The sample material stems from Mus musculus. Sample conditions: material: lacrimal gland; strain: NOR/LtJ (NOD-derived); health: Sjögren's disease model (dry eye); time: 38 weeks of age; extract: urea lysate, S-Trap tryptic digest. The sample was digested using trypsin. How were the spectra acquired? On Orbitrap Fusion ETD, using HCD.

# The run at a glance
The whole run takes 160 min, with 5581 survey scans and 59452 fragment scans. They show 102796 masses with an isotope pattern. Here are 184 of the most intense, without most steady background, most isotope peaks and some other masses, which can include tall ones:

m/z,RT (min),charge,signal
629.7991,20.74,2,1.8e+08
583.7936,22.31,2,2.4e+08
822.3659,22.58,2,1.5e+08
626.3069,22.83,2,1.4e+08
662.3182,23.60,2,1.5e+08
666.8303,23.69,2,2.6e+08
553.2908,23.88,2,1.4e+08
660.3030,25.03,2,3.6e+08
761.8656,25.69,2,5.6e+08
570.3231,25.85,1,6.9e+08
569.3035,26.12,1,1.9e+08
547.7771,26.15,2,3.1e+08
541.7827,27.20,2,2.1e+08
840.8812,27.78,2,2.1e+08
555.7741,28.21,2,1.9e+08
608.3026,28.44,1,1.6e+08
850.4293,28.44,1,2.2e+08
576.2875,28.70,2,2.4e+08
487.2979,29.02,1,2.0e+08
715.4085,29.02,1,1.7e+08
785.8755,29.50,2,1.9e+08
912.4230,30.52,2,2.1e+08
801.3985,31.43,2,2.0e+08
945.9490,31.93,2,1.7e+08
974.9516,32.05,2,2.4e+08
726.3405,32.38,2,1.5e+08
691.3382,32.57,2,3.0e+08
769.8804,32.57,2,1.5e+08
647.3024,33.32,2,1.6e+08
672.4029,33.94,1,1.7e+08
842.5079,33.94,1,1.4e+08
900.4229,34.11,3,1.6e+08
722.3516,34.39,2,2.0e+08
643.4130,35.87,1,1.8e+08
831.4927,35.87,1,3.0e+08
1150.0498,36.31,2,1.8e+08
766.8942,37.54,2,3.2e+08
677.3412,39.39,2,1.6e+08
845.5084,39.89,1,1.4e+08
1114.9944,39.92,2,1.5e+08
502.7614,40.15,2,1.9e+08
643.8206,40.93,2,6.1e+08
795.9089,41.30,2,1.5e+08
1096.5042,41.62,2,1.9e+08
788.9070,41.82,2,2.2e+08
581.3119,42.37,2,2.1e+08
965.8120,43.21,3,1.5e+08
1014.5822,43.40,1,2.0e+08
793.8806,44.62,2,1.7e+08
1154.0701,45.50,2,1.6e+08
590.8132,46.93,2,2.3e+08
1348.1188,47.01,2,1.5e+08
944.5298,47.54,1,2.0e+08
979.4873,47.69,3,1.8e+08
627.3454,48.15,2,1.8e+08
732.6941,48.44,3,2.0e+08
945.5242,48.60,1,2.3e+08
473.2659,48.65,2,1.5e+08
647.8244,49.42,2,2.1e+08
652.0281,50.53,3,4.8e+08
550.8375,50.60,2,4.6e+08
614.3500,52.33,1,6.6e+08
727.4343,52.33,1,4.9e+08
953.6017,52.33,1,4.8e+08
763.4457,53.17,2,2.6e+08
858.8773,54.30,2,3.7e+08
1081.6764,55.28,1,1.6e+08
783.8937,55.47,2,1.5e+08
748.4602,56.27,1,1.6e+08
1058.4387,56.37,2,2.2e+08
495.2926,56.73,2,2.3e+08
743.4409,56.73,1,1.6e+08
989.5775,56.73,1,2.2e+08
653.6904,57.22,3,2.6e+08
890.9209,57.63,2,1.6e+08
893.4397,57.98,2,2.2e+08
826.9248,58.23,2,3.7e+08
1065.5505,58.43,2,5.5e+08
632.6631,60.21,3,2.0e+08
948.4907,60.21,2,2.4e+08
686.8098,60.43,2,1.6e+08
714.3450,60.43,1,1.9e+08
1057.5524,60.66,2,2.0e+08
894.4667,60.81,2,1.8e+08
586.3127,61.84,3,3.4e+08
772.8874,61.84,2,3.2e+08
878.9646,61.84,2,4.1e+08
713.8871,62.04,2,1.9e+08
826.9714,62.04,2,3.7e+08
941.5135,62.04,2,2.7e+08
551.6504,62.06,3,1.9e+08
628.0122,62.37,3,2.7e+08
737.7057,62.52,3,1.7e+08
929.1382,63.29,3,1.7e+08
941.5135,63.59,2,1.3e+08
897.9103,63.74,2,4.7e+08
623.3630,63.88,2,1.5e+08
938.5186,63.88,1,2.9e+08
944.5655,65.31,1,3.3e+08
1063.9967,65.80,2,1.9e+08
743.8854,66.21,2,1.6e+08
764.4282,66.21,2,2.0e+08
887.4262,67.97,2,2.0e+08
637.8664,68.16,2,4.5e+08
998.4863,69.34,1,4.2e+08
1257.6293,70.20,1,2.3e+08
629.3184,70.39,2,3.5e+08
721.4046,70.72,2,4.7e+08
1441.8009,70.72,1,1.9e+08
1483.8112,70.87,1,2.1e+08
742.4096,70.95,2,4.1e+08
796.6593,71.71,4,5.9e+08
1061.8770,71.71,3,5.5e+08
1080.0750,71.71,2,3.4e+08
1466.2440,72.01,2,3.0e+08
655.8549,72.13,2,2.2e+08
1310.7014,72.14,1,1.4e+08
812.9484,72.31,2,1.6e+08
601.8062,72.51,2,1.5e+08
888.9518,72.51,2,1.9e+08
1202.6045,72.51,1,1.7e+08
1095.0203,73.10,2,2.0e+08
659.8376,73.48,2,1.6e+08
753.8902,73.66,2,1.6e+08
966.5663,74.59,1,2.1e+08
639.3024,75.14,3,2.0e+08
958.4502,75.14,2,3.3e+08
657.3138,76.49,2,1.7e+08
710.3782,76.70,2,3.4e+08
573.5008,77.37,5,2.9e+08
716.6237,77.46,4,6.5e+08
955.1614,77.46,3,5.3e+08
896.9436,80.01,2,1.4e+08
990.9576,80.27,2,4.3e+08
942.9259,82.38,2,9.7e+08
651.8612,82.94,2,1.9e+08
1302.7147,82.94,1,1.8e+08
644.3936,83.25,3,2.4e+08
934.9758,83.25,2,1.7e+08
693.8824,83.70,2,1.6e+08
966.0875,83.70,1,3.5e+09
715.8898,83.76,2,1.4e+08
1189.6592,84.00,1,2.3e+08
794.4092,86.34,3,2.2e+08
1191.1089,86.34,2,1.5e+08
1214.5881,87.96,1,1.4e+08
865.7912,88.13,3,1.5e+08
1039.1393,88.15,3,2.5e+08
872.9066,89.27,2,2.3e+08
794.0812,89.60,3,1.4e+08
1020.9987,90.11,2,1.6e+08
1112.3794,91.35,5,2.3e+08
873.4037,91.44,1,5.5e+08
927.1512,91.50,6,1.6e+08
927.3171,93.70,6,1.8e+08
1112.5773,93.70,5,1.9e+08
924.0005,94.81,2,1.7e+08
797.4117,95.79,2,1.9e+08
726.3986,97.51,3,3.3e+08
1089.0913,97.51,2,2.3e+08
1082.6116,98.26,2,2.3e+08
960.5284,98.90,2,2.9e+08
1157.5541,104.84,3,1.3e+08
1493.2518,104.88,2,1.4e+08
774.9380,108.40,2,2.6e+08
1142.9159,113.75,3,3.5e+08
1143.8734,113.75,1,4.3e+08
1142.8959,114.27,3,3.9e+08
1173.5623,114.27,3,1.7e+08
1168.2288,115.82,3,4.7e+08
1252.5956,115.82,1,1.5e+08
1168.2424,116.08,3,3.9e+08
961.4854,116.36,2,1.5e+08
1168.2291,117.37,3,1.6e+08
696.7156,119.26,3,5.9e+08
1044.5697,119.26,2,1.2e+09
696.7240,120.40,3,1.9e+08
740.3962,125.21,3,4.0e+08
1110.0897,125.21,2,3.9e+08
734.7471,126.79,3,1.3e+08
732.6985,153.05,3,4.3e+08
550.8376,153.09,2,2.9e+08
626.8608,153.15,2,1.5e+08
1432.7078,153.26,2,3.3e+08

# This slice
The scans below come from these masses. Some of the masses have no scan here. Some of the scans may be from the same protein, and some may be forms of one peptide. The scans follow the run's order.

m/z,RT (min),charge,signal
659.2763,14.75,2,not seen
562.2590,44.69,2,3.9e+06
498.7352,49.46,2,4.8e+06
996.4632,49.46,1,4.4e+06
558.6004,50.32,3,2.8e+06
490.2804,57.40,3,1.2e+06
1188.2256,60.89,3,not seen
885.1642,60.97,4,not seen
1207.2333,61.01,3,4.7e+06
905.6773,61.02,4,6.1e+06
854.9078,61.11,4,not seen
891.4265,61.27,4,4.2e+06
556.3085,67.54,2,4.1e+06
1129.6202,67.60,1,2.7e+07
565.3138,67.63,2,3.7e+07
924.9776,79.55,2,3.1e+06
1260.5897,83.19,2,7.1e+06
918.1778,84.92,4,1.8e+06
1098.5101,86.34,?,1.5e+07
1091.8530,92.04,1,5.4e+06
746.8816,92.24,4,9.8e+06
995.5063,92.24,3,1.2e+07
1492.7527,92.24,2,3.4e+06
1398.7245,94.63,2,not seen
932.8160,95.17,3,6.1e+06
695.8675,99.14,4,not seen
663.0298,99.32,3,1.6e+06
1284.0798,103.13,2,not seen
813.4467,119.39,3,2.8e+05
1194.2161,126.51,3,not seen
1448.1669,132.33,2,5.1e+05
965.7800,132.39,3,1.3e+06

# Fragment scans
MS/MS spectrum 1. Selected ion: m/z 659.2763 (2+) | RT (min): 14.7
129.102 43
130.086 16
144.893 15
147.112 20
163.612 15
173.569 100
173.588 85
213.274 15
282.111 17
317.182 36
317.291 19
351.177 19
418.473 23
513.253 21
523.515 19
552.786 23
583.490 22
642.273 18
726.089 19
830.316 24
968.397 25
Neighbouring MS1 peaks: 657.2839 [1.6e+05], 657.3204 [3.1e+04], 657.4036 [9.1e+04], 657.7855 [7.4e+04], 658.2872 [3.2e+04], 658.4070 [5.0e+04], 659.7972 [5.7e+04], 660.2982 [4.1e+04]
Candidate sequences:
- AAAHHYGAQC[+45.9877]DK (prob. 90%)
Identified fragments: {"129.102": "y1-H2O", "130.086": "y1-NH3", "147.112": "y1", "351.177": "b4", "830.316": "y7"}

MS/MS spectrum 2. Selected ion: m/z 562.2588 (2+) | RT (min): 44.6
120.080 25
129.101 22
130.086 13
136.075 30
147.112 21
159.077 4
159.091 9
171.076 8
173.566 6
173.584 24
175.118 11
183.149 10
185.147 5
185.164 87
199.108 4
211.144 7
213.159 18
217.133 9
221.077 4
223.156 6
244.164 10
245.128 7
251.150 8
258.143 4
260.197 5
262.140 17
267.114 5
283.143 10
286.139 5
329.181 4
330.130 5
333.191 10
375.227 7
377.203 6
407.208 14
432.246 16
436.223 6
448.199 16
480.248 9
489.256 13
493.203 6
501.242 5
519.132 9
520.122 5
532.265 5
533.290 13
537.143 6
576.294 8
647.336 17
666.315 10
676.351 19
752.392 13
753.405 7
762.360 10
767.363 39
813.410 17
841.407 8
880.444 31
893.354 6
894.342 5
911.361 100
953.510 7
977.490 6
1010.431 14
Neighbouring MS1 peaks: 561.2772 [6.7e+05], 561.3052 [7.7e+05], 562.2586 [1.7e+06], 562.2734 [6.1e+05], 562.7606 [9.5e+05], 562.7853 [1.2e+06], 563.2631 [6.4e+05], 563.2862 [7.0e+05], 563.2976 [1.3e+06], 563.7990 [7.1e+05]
Candidate sequences:
- LVC[+45.9877]DNTGIDK (prob. 99%)
Identified fragments: {"129.101": "y1-H2O", "130.086": "y1-NH3", "147.112": "y1", "159.077": "internal TG", "185.164": "a2", "213.159": "b2", "258.143": "y5-H2O^2", "262.140": "y2", "286.139": "internal GID", "375.227": "y3", "432.246": "y4", "533.290": "y5", "647.336": "y6", "762.360": "y7", "893.354": "y8-H2O", "894.342": "y8-NH3", "911.361": "y8", "1010.431": "y9"}

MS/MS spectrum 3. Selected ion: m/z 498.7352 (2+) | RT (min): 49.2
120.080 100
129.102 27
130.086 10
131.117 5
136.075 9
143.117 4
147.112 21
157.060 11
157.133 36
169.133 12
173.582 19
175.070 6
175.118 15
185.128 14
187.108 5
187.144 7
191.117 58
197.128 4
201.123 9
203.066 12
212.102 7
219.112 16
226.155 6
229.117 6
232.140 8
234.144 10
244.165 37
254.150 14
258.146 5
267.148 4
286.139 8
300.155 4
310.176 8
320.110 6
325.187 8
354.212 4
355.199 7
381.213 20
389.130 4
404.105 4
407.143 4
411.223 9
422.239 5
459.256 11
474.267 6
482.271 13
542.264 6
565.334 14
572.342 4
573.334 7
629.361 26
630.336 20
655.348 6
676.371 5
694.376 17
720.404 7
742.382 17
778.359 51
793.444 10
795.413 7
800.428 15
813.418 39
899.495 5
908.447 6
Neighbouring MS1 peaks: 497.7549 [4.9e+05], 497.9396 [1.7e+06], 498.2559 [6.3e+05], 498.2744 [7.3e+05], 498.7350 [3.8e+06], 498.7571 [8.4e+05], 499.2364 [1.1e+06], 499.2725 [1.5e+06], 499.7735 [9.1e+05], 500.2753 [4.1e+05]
Candidate sequences:
- AFC[+45.9877]GLSQPK (prob. 99%)
Identified fragments: {"120.080": "F immonium", "129.102": "y1-H2O", "130.086": "y1-NH3", "147.112": "y1", "191.117": "a2", "219.112": "b2", "226.155": "y2-H2O", "244.165": "y2", "258.146": "internal GLS", "320.110": "internal C[+45.9877]GL", "354.212": "y3-H2O", "355.199": "y3-NH3", "407.143": "internal C[+45.9877]GLS", "459.256": "y4", "572.342": "y5", "629.361": "y6", "778.359": "y7"}
Another precursor seems to contribute: SDVEAIFSK, 2+, precursor 498.26. Ions: b2 203.066, y2 234.144, y3 381.213, y5 565.334, y6 694.376, y7 793.444

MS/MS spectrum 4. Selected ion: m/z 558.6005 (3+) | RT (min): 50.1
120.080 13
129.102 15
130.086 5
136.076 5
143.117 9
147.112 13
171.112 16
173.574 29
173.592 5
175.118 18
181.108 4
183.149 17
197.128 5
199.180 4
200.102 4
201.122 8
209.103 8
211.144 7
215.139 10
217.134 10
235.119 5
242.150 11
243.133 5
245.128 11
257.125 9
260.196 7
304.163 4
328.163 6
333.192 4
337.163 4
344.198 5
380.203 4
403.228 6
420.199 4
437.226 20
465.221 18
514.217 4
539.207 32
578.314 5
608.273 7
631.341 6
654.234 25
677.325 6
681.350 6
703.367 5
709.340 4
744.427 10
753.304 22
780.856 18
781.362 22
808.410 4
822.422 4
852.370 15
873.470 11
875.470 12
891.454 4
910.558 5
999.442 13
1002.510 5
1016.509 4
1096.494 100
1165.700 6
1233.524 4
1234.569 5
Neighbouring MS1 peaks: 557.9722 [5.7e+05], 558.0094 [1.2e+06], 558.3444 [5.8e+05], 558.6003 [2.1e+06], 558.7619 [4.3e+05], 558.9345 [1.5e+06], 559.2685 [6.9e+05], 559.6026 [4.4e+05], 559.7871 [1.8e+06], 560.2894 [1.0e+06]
Candidate sequences:
- LGAQAHPFVVDC[+45.9877]SQR (prob. 99%)
Identified fragments: {"120.080": "F immonium", "143.117": "a2", "171.112": "b2", "175.118": "y1", "181.108": "internal AH-CO", "200.102": "internal AQ", "209.103": "internal AH", "217.134": "internal PF-CO", "235.119": "internal HP", "242.150": "b3", "245.128": "internal PF", "257.125": "internal GAQ", "328.163": "internal GAQA", "337.163": "internal QAH", "344.198": "internal PFV", "539.207": "y4", "578.314": "b6", "608.273": "y10-H2O^2", "654.234": "y5", "753.304": "y6", "780.856": "y14^2", "781.362": "y14^2 M+1", "822.422": "b8", "852.370": "y7", "999.442": "y8", "1096.494": "y9"}

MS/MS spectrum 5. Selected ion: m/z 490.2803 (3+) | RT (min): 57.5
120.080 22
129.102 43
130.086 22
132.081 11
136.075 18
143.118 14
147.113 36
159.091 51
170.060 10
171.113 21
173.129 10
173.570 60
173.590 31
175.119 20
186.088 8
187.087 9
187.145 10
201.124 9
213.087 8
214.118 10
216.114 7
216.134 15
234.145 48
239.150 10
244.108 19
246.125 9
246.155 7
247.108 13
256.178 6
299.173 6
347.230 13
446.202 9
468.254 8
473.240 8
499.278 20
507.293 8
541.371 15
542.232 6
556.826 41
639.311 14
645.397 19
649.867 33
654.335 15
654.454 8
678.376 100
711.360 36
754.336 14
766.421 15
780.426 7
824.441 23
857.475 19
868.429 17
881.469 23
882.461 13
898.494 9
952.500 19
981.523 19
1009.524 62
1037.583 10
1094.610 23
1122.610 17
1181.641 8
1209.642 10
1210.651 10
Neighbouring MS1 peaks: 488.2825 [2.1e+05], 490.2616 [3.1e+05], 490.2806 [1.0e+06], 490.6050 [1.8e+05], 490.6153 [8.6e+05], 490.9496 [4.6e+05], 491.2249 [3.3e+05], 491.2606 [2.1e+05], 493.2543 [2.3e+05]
Candidate sequences:
- LGWVRPDLGQLSK (prob. 99%)
Identified fragments: {"129.102": "y1-H2O", "130.086": "y1-NH3", "143.118": "a2", "147.113": "y1", "159.091": "W immonium", "171.113": "b2", "173.129": "internal LS-CO", "186.088": "internal GQ", "201.124": "internal LS", "213.087": "internal PD", "216.114": "internal GW-CO", "216.134": "y2-H2O", "234.145": "y2", "244.108": "internal GW", "256.178": "internal VR", "299.173": "internal LGQ", "347.230": "y3", "468.254": "internal VRPD", "499.278": "internal GWVR", "507.293": "y9^2", "556.826": "y10^2", "645.397": "y6", "649.867": "y11^2", "678.376": "y12^2", "824.441": "b7", "857.475": "y8", "1094.610": "a10", "1122.610": "b10"}

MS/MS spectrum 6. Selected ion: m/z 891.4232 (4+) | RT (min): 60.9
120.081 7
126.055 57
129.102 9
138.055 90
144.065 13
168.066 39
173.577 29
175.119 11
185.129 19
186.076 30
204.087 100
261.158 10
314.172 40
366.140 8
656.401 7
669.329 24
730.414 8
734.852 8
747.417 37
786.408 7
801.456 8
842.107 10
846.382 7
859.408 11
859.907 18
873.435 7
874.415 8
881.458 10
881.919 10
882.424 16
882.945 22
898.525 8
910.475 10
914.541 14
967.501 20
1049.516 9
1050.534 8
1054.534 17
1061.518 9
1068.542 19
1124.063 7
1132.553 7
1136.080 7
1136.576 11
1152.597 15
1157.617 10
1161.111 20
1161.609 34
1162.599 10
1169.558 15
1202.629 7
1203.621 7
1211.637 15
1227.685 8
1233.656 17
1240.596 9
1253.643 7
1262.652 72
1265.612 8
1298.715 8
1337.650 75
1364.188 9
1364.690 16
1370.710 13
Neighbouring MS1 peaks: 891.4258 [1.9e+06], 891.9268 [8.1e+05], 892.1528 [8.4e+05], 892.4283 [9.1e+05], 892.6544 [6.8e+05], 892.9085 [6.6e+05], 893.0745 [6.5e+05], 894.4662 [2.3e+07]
Candidate sequences:
- LFQPNHTIHGFDLASINIQR, glycosylated (about 1241 Da of glycan, composition uncertain) (prob. 90%)
Identified fragments: {"120.081": "F immonium", "138.055": "ox HexNAc fragment", "144.065": "ox HexNAc fragment", "168.066": "ox HexNAc-2H2O", "175.119": "y1", "186.076": "ox HexNAc-H2O", "204.087": "ox HexNAc", "261.158": "b2", "366.140": "ox HexHexNAc", "730.414": "y6", "801.456": "y7", "842.107": "Y1^3", "914.541": "y8", "1161.111": "Y0^2", "1161.609": "Y0^2 M+1", "1233.656": "y11", "1262.652": "Y1^2", "1364.188": "Y2^2", "1364.690": "Y2^2 M+1", "1370.710": "y12"}

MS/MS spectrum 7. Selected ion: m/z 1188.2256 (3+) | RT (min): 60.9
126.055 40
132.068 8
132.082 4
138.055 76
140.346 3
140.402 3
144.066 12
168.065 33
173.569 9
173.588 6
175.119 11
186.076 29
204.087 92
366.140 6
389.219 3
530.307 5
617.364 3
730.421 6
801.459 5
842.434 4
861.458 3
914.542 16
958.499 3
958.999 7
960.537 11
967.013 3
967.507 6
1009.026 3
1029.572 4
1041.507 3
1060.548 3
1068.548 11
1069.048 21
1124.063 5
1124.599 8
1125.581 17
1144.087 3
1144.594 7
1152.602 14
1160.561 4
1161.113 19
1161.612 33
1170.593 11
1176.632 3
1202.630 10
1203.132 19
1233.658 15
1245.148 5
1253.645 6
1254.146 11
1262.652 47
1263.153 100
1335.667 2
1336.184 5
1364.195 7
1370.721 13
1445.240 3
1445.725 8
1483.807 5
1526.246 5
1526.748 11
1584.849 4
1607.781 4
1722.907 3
Candidate sequences:
- LFQPNHTIHGFDLASINIQR carrying about 1241 Da of N-glycan of unsettled composition (prob. 90%)
Identified fragments: {"138.055": "ox HexNAc fragment", "144.066": "ox HexNAc fragment", "168.065": "ox HexNAc-2H2O", "175.119": "y1", "186.076": "ox HexNAc-H2O", "204.087": "ox HexNAc", "366.140": "ox HexHexNAc", "389.219": "b3", "530.307": "y4", "730.421": "y6", "801.459": "y7", "861.458": "y15^2", "914.542": "y8", "958.499": "y17-NH3^2", "967.013": "y17^2", "967.507": "y17^2 M+1", "1029.572": "y9", "1161.113": "Y0^2", "1161.612": "Y0^2 M+1", "1176.632": "y10", "1233.658": "y11", "1262.652": "Y1^2", "1263.153": "Y1^2 M+1", "1364.195": "Y2^2", "1370.721": "y12", "1483.807": "y13", "1526.246": "Y4^2", "1526.748": "Y4^2 M+1", "1584.849": "y14"}

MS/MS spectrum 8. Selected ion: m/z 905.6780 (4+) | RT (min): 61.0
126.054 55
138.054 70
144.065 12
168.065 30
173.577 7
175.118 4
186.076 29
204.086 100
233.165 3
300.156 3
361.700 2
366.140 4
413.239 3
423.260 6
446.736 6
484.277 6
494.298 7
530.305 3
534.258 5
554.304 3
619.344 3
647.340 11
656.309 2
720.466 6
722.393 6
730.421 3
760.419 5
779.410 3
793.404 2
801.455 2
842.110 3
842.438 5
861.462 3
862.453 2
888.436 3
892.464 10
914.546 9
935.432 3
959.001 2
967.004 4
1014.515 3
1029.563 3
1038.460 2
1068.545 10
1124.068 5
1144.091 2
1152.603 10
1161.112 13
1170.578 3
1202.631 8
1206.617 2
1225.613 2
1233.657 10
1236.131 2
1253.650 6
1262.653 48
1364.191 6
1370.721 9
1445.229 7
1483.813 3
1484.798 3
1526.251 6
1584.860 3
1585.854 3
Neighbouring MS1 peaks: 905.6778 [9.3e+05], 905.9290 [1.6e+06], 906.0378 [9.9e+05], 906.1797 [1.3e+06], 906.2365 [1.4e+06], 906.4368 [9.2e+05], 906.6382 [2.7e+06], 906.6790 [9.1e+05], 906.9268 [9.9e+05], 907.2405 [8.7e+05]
Candidate sequences:
- LFQPN[+1298.4760]HTIHGFDLASINIQR (prob. 90%)
Identified fragments: {"138.054": "ox HexNAc fragment", "144.065": "ox HexNAc fragment", "168.065": "ox HexNAc-2H2O", "175.118": "y1", "186.076": "ox HexNAc-H2O", "204.086": "ox HexNAc", "233.165": "a2", "300.156": "internal DLA", "366.140": "ox HexHexNAc", "530.305": "y4", "730.421": "y6", "801.455": "y7", "842.110": "Y1^3", "842.438": "Y1^3 M+1", "861.462": "y15^2", "914.546": "y8", "967.004": "y17^2", "1029.563": "y9", "1161.112": "Y0^2", "1233.657": "y11", "1262.653": "Y1^2", "1364.191": "Y2^2", "1370.721": "y12", "1445.229": "Y3^2", "1483.813": "y13", "1526.251": "Y4^2", "1584.860": "y14", "1585.854": "y14 M+1"}

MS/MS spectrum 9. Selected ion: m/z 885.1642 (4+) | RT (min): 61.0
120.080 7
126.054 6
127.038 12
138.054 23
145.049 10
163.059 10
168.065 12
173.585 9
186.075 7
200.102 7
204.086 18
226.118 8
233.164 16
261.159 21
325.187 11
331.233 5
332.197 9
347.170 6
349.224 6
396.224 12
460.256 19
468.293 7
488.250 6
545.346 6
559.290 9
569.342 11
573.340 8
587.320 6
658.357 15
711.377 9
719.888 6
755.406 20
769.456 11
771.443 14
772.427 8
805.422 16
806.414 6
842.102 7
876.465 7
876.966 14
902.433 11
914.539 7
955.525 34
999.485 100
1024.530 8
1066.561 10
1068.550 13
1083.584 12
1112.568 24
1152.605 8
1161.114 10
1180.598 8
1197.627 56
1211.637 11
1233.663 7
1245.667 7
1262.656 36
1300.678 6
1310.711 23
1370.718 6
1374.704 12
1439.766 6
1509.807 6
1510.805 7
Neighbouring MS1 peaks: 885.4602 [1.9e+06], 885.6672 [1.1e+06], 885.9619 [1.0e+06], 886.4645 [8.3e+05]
Candidate sequences:
- LFQPN[+1216.4229]HTIHGFDLASINIQR (prob. 90%)
Identified fragments: {"120.080": "F immonium", "138.054": "ox HexNAc fragment", "168.065": "ox HexNAc-2H2O", "186.075": "ox HexNAc-H2O", "204.086": "ox HexNAc", "233.164": "a2", "261.159": "b2", "842.102": "Y1^3", "914.539": "y8", "1161.114": "Y0^2", "1233.663": "y11", "1262.656": "Y1^2", "1370.718": "y12"}

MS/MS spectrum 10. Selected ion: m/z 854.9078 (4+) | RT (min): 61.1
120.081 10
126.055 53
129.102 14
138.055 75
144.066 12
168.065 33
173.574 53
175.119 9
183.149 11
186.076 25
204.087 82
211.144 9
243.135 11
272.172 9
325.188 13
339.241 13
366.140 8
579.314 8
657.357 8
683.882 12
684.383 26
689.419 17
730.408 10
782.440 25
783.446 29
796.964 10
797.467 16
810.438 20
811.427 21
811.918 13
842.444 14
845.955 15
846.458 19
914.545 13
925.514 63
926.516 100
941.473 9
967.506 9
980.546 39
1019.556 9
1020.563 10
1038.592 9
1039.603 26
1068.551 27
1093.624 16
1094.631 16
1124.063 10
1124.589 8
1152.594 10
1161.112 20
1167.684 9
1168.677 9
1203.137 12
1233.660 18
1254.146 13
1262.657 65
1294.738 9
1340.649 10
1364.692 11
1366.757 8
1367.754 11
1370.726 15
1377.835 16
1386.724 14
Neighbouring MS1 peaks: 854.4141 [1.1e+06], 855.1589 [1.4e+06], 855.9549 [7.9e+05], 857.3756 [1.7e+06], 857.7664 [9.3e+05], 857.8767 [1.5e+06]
Candidate sequences:
- LFQPN[+1095.3966]HTIHGFDLASINIQR (prob. 90%)
Identified fragments: {"120.081": "F immonium", "138.055": "ox HexNAc fragment", "144.066": "ox HexNAc fragment", "168.065": "ox HexNAc-2H2O", "175.119": "y1", "186.076": "ox HexNAc-H2O", "204.087": "ox HexNAc", "366.140": "ox HexHexNAc", "783.446": "y7-H2O", "914.545": "y8", "1161.112": "Y0^2", "1233.660": "y11", "1262.657": "Y1^2", "1370.726": "y12"}

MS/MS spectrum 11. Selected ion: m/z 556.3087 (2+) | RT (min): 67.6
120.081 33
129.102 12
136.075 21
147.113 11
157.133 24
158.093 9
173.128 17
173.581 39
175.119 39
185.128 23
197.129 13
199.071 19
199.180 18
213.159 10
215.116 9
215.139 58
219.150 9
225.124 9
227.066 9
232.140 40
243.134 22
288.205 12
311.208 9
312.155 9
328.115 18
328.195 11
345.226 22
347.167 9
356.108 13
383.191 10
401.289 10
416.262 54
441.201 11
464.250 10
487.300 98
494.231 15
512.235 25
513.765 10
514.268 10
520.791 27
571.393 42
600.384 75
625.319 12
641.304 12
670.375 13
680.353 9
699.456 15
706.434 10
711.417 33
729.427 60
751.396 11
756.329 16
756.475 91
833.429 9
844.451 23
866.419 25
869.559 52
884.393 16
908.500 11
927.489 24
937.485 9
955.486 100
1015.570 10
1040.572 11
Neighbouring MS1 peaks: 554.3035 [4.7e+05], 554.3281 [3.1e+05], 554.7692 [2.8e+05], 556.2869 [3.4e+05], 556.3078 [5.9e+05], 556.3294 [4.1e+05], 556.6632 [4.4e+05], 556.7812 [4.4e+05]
Candidate sequences:
- ALT[-18.0106]DELAALGR (prob. 90%)
Identified fragments: {"157.133": "a2", "158.093": "y1-NH3", "175.119": "y1", "185.128": "b2", "197.129": "internal LT[-18.0106]", "199.071": "internal T[-18.0106]D", "215.116": "y2-NH3", "215.139": "internal EL-CO", "225.124": "internal EL-H2O", "232.140": "y2", "243.134": "internal EL", "312.155": "internal LT[-18.0106]D", "328.115": "internal T[-18.0106]DE", "328.195": "y3-NH3", "345.226": "y3", "383.191": "b4", "416.262": "y4", "441.201": "internal LT[-18.0106]DE", "464.250": "y9^2", "487.300": "y5", "494.231": "b5-H2O", "512.235": "b5", "520.791": "y10^2", "600.384": "y6", "625.319": "b6", "711.417": "y7-H2O", "729.427": "y7", "844.451": "y8", "927.489": "y9", "1040.572": "y10"}

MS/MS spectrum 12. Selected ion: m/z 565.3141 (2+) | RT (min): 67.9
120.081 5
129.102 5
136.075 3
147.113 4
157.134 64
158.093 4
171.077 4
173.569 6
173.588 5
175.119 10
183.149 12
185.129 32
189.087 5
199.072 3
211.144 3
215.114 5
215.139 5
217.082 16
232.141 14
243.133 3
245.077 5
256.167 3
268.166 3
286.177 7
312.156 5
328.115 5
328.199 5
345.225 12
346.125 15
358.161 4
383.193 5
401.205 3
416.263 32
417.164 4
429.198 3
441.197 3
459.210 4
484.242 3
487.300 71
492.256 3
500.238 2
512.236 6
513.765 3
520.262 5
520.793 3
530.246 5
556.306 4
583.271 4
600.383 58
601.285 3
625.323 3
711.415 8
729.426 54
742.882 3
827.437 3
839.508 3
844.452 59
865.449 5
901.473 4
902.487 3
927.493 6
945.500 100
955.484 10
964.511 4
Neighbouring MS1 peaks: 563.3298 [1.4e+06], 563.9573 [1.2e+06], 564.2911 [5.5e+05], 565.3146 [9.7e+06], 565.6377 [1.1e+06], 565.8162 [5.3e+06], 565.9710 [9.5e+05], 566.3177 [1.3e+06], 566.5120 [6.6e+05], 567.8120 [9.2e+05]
Against scan 11, this peptide measures about 18.01 Da heavier. Recurring here: scan 11's y1, y2, y3, y4, y5, y6, y7 and y8. Shifted by that mass: that scan's b4 to 401.205, b5 to 530.246, y9 to 945.500.
Candidate sequences:
- ALTDELAALGR (prob. 99%)
Identified fragments: {"157.134": "a2", "158.093": "y1-NH3", "175.119": "y1", "185.129": "b2", "189.087": "internal TD-CO", "199.072": "internal TD-H2O", "215.114": "y2-NH3", "215.139": "internal LT", "217.082": "internal TD", "232.141": "y2", "243.133": "internal EL", "245.077": "internal DE", "256.167": "internal LAA", "268.166": "b3-H2O", "286.177": "b3", "328.115": "internal TDE-H2O", "328.199": "y3-NH3", "345.225": "y3", "346.125": "internal TDE", "358.161": "internal DEL", "383.193": "b4-H2O", "401.205": "b4", "416.263": "y4", "429.198": "internal DELA", "459.210": "internal LTDE", "487.300": "y5", "512.236": "b5-H2O", "520.793": "y10-H2O^2", "530.246": "b5", "556.306": "p-H2O^2", "600.383": "y6", "625.323": "b6-H2O", "711.415": "y7-H2O", "729.426": "y7", "844.452": "y8", "927.493": "y9-H2O", "945.500": "y9"}

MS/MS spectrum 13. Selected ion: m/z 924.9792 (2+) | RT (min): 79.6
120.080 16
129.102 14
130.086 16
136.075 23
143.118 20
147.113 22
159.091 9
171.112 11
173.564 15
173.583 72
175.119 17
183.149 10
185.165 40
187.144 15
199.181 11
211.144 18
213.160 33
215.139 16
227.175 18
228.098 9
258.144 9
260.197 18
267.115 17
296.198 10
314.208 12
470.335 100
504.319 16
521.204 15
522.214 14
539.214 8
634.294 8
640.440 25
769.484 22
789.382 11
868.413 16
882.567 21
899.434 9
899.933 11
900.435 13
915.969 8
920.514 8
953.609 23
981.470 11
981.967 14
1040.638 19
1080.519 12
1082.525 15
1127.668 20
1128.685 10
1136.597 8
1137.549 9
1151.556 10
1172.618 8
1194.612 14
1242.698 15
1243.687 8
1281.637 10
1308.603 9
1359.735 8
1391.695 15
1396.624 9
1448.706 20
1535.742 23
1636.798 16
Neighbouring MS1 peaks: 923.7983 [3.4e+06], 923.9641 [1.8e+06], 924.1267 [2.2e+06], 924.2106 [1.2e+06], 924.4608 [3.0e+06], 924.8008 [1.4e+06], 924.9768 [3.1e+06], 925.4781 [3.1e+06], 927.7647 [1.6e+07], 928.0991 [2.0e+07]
Candidate sequences:
- VLTSGC[+45.9877]DSSALEGLPLIK (prob. 99%)
Identified fragments: {"129.102": "y1-H2O", "130.086": "y1-NH3", "143.118": "internal GL-CO", "147.113": "y1", "171.112": "internal GL", "183.149": "internal LP-CO", "185.165": "a2", "187.144": "internal LT-CO", "199.181": "internal LI-CO", "211.144": "internal LP", "213.160": "b2", "215.139": "internal LT", "227.175": "internal LI", "260.197": "y2", "296.198": "b3-H2O", "314.208": "b3", "470.335": "y4", "640.440": "y6", "769.484": "y7", "882.567": "y8", "915.969": "p-H2O^2", "953.609": "y9", "1040.638": "y10", "1127.668": "y11", "1242.698": "y12", "1391.695": "y13", "1448.706": "y14", "1535.742": "y15", "1636.798": "y16"}

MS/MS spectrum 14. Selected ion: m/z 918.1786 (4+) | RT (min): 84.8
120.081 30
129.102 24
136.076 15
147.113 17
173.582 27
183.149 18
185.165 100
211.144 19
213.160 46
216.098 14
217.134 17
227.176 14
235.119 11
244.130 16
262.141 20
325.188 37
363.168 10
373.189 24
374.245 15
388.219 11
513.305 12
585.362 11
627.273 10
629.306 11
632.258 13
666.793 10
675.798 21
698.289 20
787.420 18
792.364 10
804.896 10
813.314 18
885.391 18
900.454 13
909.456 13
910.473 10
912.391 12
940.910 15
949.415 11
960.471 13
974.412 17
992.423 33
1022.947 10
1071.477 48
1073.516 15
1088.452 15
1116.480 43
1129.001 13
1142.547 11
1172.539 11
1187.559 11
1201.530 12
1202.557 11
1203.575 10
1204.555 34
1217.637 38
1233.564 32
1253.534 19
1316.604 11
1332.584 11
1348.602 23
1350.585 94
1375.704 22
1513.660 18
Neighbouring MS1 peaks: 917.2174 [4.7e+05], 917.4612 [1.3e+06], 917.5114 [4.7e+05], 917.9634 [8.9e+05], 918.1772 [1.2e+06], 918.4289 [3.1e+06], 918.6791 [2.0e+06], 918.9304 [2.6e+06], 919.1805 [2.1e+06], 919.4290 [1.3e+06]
Against scan 2, this peptide measures about 2546.18 Da heavier. Recurring here: that scan's b2, y1 and y2.
Candidate sequences:
- LVC[+45.9877]DNTGIDKVPLNPFQANAYPHGFVDC[+45.9877]SSIDK (prob. 90%)
Identified fragments: {"120.081": "F immonium", "129.102": "y1-H2O", "136.076": "Y immonium", "147.113": "y1", "183.149": "internal PL-CO", "185.165": "a2", "211.144": "internal PL", "213.160": "b2", "216.098": "internal NT", "235.119": "internal PH", "244.130": "y2-H2O", "262.141": "y2", "325.188": "internal PLN", "373.189": "internal PFQ", "627.273": "y11^2", "629.306": "internal PFQANA", "666.793": "y12-H2O^2", "675.798": "y12^2", "698.289": "y6", "804.896": "b15-NH3^2", "813.314": "y7", "885.391": "y16^2", "912.391": "y8", "940.910": "y17-NH3^2", "949.415": "y17^2", "1022.947": "y18^2", "1071.477": "y19^2", "1116.480": "y10", "1187.559": "b11-NH3", "1204.555": "b11", "1233.564": "y22^2", "1253.534": "y11", "1332.584": "y12-H2O", "1350.585": "y12", "1513.660": "y13"}

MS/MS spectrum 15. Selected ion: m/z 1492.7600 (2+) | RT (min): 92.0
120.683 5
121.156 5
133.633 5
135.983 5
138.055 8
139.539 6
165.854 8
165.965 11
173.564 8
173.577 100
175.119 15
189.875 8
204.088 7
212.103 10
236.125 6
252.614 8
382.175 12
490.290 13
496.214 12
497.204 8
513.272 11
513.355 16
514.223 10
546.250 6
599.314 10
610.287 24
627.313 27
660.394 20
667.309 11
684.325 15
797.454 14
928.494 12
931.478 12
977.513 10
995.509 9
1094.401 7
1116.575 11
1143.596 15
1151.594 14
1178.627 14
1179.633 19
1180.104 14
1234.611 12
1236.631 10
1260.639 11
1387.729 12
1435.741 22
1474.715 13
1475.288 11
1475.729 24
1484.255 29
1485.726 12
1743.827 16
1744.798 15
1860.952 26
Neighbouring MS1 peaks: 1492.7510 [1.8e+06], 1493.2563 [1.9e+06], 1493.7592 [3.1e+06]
Candidate sequences:
- NPSTNLGPTLEPEEVVEHLMHGILTEK (prob. 90%)
Identified fragments: {"212.103": "b2", "382.175": "b4-H2O", "490.290": "y4", "496.214": "b5-H2O", "497.204": "b5-NH3", "514.223": "b5", "599.314": "a6", "610.287": "b6-NH3", "627.313": "b6", "660.394": "y6", "667.309": "b7-NH3", "684.325": "b7", "797.454": "y7", "928.494": "y8", "977.513": "b10-H2O", "995.509": "b10", "1178.627": "y10", "1179.633": "y10 M+1", "1435.741": "y26^2", "1484.255": "p-NH3^2", "1860.952": "y16"}

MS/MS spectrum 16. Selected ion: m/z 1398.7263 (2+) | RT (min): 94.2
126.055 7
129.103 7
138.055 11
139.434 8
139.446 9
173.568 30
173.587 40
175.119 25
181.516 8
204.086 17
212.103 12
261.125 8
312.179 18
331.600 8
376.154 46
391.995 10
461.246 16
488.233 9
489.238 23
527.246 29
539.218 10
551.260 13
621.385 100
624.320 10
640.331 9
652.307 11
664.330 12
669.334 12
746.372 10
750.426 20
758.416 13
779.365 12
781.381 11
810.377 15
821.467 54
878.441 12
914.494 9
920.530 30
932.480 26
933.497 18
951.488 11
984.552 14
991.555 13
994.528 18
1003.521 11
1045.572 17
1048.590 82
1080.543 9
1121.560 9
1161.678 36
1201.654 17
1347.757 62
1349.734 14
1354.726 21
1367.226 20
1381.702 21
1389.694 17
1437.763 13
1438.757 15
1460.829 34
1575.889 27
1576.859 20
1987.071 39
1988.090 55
Candidate sequences:
- LM[+15.9949]DLYGTPSNIDIWLGAVAEPLVHR (prob. 99%)
Identified fragments: {"175.119": "y1", "261.125": "b2", "312.179": "y2", "376.154": "b3", "461.246": "a4", "489.238": "b4", "527.246": "internal PSNID", "539.218": "internal M[+15.9949]DLY", "621.385": "y5", "640.331": "internal PSNIDI", "652.307": "b5", "746.372": "b7-CH4SO", "750.426": "y6", "810.377": "b7", "821.467": "y7", "920.530": "y8", "991.555": "y9", "1048.590": "y10", "1161.678": "y11", "1347.757": "y12", "1389.694": "p-H2O^2", "1460.829": "y13", "1575.889": "y14", "1987.071": "y18", "1988.090": "y18 M+1"}

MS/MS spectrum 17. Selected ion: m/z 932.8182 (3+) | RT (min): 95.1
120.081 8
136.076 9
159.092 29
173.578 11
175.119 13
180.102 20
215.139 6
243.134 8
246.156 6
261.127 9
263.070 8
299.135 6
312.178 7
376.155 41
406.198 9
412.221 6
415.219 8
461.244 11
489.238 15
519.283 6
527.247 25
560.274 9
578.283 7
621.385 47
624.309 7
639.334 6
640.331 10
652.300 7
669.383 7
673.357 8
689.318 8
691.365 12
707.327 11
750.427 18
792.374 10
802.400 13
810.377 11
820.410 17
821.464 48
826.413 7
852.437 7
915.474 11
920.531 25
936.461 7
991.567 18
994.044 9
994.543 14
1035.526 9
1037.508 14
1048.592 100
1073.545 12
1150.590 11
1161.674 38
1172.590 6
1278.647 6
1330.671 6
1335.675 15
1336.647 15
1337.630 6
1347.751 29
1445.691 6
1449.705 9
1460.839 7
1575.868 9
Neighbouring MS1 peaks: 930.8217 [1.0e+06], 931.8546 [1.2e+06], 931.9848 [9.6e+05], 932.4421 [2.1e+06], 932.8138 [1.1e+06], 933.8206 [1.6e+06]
The same neutral mass as scan 16, in a different charge state. Recurring here: that scan's y7, y8, y9, y10, y11, y12, y13 and y14.
Candidate sequences:
- LM[+15.9949]DLYGTPSNIDIWLGAVAEPLVHR (prob. 99%)
Identified fragments: {"136.076": "Y immonium", "159.092": "W immonium", "175.119": "y1", "261.127": "b2", "263.070": "internal M[+15.9949]D", "299.135": "internal PSN", "312.178": "y2", "376.155": "b3", "412.221": "internal PSNI", "461.244": "a4", "489.238": "b4", "527.247": "internal PSNID", "621.385": "y5", "624.309": "a5", "640.331": "internal PSNIDI", "652.300": "b5", "750.427": "y6", "810.377": "b7", "821.464": "y7", "920.531": "y8", "991.567": "y9", "994.044": "y18^2", "994.543": "y18^2 M+1", "1048.592": "y10", "1161.674": "y11", "1347.751": "y12", "1449.705": "b13", "1460.839": "y13", "1575.868": "y14"}

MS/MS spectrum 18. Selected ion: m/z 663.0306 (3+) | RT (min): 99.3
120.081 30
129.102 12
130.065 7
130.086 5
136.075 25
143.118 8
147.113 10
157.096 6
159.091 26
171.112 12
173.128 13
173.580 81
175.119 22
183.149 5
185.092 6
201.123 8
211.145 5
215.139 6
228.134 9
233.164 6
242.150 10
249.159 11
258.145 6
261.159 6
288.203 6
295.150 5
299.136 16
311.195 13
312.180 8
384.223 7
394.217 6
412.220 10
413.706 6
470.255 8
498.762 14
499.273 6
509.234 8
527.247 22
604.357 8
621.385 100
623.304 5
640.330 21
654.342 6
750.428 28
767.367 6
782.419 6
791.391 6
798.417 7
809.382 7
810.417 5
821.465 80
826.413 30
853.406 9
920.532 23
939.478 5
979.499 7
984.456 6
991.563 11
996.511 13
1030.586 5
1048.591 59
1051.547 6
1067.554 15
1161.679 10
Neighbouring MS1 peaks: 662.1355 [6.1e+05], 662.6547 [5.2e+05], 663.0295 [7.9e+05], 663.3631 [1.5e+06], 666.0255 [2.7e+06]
Relative to scan 17, the neutral mass is about 809.36 Da lighter. Recurring here: scan 17's y2, y5, y6, y7, y8, y9, y10 and y11. Shifted by that mass: scan 17's b13 to 640.330 (b6 here).
Candidate sequences:
- PSNIDIWLGAVAEPLVHR (prob. 99%)
Identified fragments: {"143.118": "internal LG-CO", "157.096": "a2", "159.091": "W immonium", "171.112": "internal LG", "175.119": "y1", "183.149": "internal PL-CO", "185.092": "b2", "211.145": "internal PL", "228.134": "internal NI", "242.150": "internal LGA", "295.150": "y2-NH3", "299.136": "b3", "311.195": "y5^2", "312.180": "y2", "384.223": "a4", "394.217": "y3-NH3", "412.220": "b4", "509.234": "b5-H2O", "527.247": "b5", "604.357": "y5-NH3", "621.385": "y5", "623.304": "b6-NH3", "640.330": "b6", "750.428": "y6", "798.417": "a7", "809.382": "b7-NH3", "821.465": "y7", "826.413": "b7", "920.532": "y8", "979.499": "b9-NH3", "991.563": "y9", "996.511": "b9", "1030.586": "y10-H2O", "1048.591": "y10", "1067.554": "b10", "1161.679": "y11"}

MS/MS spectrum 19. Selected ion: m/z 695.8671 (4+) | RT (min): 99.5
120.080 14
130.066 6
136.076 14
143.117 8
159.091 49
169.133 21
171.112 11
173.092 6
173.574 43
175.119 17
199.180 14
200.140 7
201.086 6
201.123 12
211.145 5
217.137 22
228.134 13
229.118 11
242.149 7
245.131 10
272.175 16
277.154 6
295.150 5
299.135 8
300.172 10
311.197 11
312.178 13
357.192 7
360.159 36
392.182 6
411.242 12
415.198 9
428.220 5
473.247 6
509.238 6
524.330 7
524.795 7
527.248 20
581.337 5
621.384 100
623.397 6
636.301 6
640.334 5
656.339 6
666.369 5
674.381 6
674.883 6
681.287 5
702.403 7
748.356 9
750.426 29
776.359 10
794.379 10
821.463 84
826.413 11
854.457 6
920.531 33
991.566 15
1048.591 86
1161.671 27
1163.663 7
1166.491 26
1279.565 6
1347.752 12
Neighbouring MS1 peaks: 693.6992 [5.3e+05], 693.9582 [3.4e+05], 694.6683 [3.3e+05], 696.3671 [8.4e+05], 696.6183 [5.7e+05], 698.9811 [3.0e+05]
Compared with scan 17, this peptide measures about 15.99 Da lighter. The peaks in common include that scan's y5, y6, y7, y8, y9, y10, y11 and y12. Moved by the same mass: that scan's b2 to 245.131, b3 to 360.159, b4 to 473.247, b5 to 636.301, b7 to 794.379.
Candidate sequences:
- LMDLYGTPSNIDIWLGAVAEPLVHR (prob. 99%)
Identified fragments: {"136.076": "Y immonium", "143.117": "internal LG-CO", "159.091": "W immonium", "171.112": "internal LG", "173.092": "internal AE-CO", "175.119": "y1", "200.140": "internal NI-CO", "201.086": "internal AE", "201.123": "internal DL-CO", "211.145": "internal PL", "217.137": "a2", "228.134": "internal NI", "229.118": "internal DL", "242.149": "internal LGA", "245.131": "b2", "272.175": "internal IW-CO", "277.154": "internal LY", "295.150": "y2-NH3", "299.135": "internal PSN", "300.172": "internal IW", "311.197": "y5^2", "312.178": "y2", "357.192": "internal WLG", "360.159": "b3", "392.182": "internal DLY", "411.242": "y3", "415.198": "internal DIW", "473.247": "b4", "524.330": "y4", "524.795": "y10^2", "527.248": "internal PSNID", "581.337": "y11^2", "621.384": "y5", "636.301": "b5", "640.334": "internal PSNIDI", "674.381": "y12^2", "674.883": "y12^2 M+1", "750.426": "y6", "776.359": "b7-H2O", "794.379": "b7", "821.463": "y7", "920.531": "y8", "991.566": "y9", "1048.591": "y10", "1161.671": "y11", "1347.752": "y12"}

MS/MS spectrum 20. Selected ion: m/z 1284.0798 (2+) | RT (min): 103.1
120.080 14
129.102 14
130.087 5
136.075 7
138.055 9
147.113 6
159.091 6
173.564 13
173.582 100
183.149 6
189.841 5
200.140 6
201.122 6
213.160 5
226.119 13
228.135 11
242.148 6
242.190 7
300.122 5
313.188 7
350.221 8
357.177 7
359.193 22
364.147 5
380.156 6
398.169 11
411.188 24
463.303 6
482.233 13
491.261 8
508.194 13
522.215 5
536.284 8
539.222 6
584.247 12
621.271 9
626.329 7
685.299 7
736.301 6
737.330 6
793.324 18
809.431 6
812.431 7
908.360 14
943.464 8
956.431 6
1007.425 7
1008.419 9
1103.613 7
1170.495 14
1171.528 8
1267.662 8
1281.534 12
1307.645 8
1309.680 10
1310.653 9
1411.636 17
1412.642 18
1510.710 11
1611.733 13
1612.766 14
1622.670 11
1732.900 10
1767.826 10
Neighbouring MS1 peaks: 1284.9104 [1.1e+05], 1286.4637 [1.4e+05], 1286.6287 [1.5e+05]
Candidate sequences:
- DGPQWTDGVTVLQYVDGDLC[+45.9877]PDK (prob. 99%)
Identified fragments: {"129.102": "y1-H2O", "130.087": "y1-NH3", "136.075": "Y immonium", "147.113": "y1", "159.091": "W immonium", "359.193": "y3", "380.156": "b4-H2O", "398.169": "b4", "508.194": "y4", "584.247": "b5", "621.271": "y5", "685.299": "b6", "736.301": "y6", "793.324": "y7", "908.360": "y8", "1007.425": "y9", "1170.495": "y10", "1281.534": "y11-NH3", "1411.636": "y12", "1412.642": "y12 M+1", "1510.710": "y13", "1611.733": "y14", "1767.826": "y16"}

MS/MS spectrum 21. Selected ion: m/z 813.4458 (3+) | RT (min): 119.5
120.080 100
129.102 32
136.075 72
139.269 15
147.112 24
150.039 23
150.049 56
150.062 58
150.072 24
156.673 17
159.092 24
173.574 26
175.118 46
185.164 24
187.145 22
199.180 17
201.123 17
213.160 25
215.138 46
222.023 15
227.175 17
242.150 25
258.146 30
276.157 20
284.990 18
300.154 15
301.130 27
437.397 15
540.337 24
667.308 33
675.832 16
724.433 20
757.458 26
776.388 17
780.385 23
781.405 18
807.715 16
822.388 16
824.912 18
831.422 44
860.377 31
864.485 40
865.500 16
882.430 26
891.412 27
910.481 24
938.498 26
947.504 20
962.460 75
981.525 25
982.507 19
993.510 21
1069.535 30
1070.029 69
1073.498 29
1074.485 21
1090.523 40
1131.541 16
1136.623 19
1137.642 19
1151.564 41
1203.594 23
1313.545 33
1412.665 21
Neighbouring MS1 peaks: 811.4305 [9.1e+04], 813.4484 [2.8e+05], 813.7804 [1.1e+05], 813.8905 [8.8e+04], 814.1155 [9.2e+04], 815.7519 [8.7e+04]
Candidate sequences:
- ILGPLTEILEGVLQADQQLMEK (prob. 90%)
Identified fragments: {"129.102": "y1-H2O", "147.112": "y1", "199.180": "a2", "227.175": "b2", "258.146": "y2-H2O", "276.157": "y2", "300.154": "internal LEG", "724.433": "b7", "776.388": "y6", "891.412": "y7", "962.460": "y8", "1069.535": "y19-NH3^2", "1070.029": "y19-NH3^2 M+1", "1073.498": "y9-NH3", "1090.523": "y9", "1203.594": "y10"}

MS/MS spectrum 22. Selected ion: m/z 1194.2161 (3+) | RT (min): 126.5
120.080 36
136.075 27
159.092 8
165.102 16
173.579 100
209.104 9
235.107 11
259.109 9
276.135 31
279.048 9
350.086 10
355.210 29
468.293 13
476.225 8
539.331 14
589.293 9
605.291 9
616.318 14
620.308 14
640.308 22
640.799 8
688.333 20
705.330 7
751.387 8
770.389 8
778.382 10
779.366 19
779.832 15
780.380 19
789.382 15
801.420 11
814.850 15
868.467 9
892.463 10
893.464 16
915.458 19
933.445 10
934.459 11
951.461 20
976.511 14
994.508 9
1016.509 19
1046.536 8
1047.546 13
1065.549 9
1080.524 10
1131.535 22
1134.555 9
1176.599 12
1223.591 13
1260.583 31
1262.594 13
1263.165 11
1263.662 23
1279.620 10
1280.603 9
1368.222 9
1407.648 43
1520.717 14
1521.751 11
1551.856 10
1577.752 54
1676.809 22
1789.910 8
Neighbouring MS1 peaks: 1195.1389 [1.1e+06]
Candidate sequences:
- FQSSAVM[+15.9949]ALQEAC[+45.9877]EAYLVGLFEDTNLC[+45.9877]AIHAK (prob. 98%)
Identified fragments: {"120.080": "F immonium", "136.075": "Y immonium", "209.104": "internal HA", "235.107": "internal AY", "259.109": "b2-NH3", "276.135": "b2", "279.048": "internal C[+45.9877]E", "350.086": "internal EAC[+45.9877]", "355.210": "y3", "468.293": "y4", "539.331": "y5", "620.308": "b6", "688.333": "y6", "780.380": "y14-H2O^2", "789.382": "y14^2", "801.420": "y7", "915.458": "y8", "933.445": "b9-H2O", "951.461": "b9", "1016.509": "y9", "1131.535": "y10", "1260.583": "y11", "1262.594": "b12-NH3", "1279.620": "b12", "1407.648": "y12", "1520.717": "y13", "1577.752": "y14", "1676.809": "y15", "1789.910": "y16"}

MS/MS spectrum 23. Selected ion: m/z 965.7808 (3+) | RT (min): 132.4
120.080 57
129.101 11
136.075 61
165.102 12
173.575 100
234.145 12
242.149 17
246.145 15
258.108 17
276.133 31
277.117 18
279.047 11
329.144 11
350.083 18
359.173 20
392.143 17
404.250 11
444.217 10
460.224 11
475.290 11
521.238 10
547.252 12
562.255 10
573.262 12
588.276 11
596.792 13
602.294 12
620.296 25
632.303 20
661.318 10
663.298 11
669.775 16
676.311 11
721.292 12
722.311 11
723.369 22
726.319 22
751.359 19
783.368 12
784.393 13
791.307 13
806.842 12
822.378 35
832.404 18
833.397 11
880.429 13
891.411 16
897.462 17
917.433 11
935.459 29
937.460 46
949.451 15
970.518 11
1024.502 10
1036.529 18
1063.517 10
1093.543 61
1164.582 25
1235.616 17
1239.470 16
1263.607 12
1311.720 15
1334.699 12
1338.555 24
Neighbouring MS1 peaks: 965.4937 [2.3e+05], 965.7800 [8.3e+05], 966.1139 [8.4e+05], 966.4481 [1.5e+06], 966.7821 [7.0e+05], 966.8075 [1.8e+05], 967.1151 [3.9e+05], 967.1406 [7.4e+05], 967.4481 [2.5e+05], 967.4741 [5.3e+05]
Candidate sequences:
- FQSSAVMALQEAC[+45.9877]EAYLVGLFEDTNL (prob. 90%)
Identified fragments: {"120.080": "F immonium", "136.075": "Y immonium", "246.145": "y2", "276.133": "b2", "329.144": "internal QEA", "350.083": "internal EAC[+45.9877]", "392.143": "internal FED", "444.217": "y4-H2O", "521.238": "b5", "573.262": "y5-H2O", "602.294": "b6-H2O", "620.296": "b6", "721.292": "y6-NH3", "751.359": "b7", "822.378": "b8", "833.397": "y7-H2O", "891.411": "y8-NH3", "935.459": "b9", "1063.517": "b10", "1263.607": "b12"}

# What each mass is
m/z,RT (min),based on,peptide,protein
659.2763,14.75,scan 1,AAAHHYGAQC[+45.9877]DK,Ndufa8
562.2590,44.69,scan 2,LVC[+45.9877]DNTGIDK,Lpo
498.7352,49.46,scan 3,AFC[+45.9877]GLSQPK,Lpo
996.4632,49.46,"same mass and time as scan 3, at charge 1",AFC[+45.9877]GLSQPK,Lpo
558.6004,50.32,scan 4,LGAQAHPFVVDC[+45.9877]SQR,Hsd17b11
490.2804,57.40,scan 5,LGWVRPDLGQLSK,Ndufa8
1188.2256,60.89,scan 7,"LFQPNHTIHGFDLASINIQR, glycosylated (about 1241 Da of glycan, composition uncertain)",Lpo
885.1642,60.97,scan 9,LFQPN[+1216.4229]HTIHGFDLASINIQR,Lpo
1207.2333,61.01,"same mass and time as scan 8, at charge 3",LFQPN[+1298.4760]HTIHGFDLASINIQR,Lpo
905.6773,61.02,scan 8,LFQPN[+1298.4760]HTIHGFDLASINIQR,Lpo
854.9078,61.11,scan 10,LFQPN[+1095.3966]HTIHGFDLASINIQR,Lpo
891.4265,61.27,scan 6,"LFQPNHTIHGFDLASINIQR, glycosylated (about 1241 Da of glycan, composition uncertain)",Lpo
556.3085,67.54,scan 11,ALT[-18.0106]DELAALGR,Hsd17b11
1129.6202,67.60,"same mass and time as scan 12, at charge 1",ALTDELAALGR,Hsd17b11
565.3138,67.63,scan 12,ALTDELAALGR,Hsd17b11
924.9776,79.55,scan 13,VLTSGC[+45.9877]DSSALEGLPLIK,Cutc
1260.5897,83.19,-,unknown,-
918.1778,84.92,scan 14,LVC[+45.9877]DNTGIDKVPLNPFQANAYPHGFVDC[+45.9877]SSIDK,Lpo
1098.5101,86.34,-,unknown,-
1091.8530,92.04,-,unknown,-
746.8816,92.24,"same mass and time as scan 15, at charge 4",NPSTNLGPTLEPEEVVEHLMHGILTEK,Hsd17b11
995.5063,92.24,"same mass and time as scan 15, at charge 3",NPSTNLGPTLEPEEVVEHLMHGILTEK,Hsd17b11
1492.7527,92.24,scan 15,NPSTNLGPTLEPEEVVEHLMHGILTEK,Hsd17b11
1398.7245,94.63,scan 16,LM[+15.9949]DLYGTPSNIDIWLGAVAEPLVHR,Lpo
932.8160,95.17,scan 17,LM[+15.9949]DLYGTPSNIDIWLGAVAEPLVHR,Lpo
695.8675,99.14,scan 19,LMDLYGTPSNIDIWLGAVAEPLVHR,Lpo
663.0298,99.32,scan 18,PSNIDIWLGAVAEPLVHR,Lpo
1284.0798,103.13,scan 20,DGPQWTDGVTVLQYVDGDLC[+45.9877]PDK,Igf2r
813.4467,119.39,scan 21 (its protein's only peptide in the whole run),ILGPLTEILEGVLQADQQLMEK,Nup188 (rests on one peptide)
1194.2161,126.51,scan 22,FQSSAVM[+15.9949]ALQEAC[+45.9877]EAYLVGLFEDTNLC[+45.9877]AIHAK,H3c1
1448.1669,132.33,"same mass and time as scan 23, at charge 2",FQSSAVMALQEAC[+45.9877]EAYLVGLFEDTNL,H3c1
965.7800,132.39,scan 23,FQSSAVMALQEAC[+45.9877]EAYLVGLFEDTNL,H3c1

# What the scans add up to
- Scans 1 and 5: 2 peptides of NADH dehydrogenase [ubiquinone] 1 alpha subcomplex subunit 8 (Ndufa8, Q9DCJ5). These scans cover residues 27-38 and 115-127 of its 172 residues.
- Scans 2, 3, 6, 7, 8, 9, 10, 14, 16, 17, 18 and 19: 6 peptides of Lactoperoxidase (Lpo, Q5SW46). These scans cover residues 536-555, 569-577, 595-619 and 667-699 of its 710 residues.
- Scans 4, 11, 12 and 15: 3 peptides of Estradiol 17-beta-dehydrogenase 11 (Hsd17b11, Q9EQ06). These scans cover residues 83-97, 198-208 and 228-254 of its 298 residues.
- Scans 22 and 23: 2 peptides of Histone H3.1 (H3c1, P68433). These scans cover residues 85-116 of its 136 residues.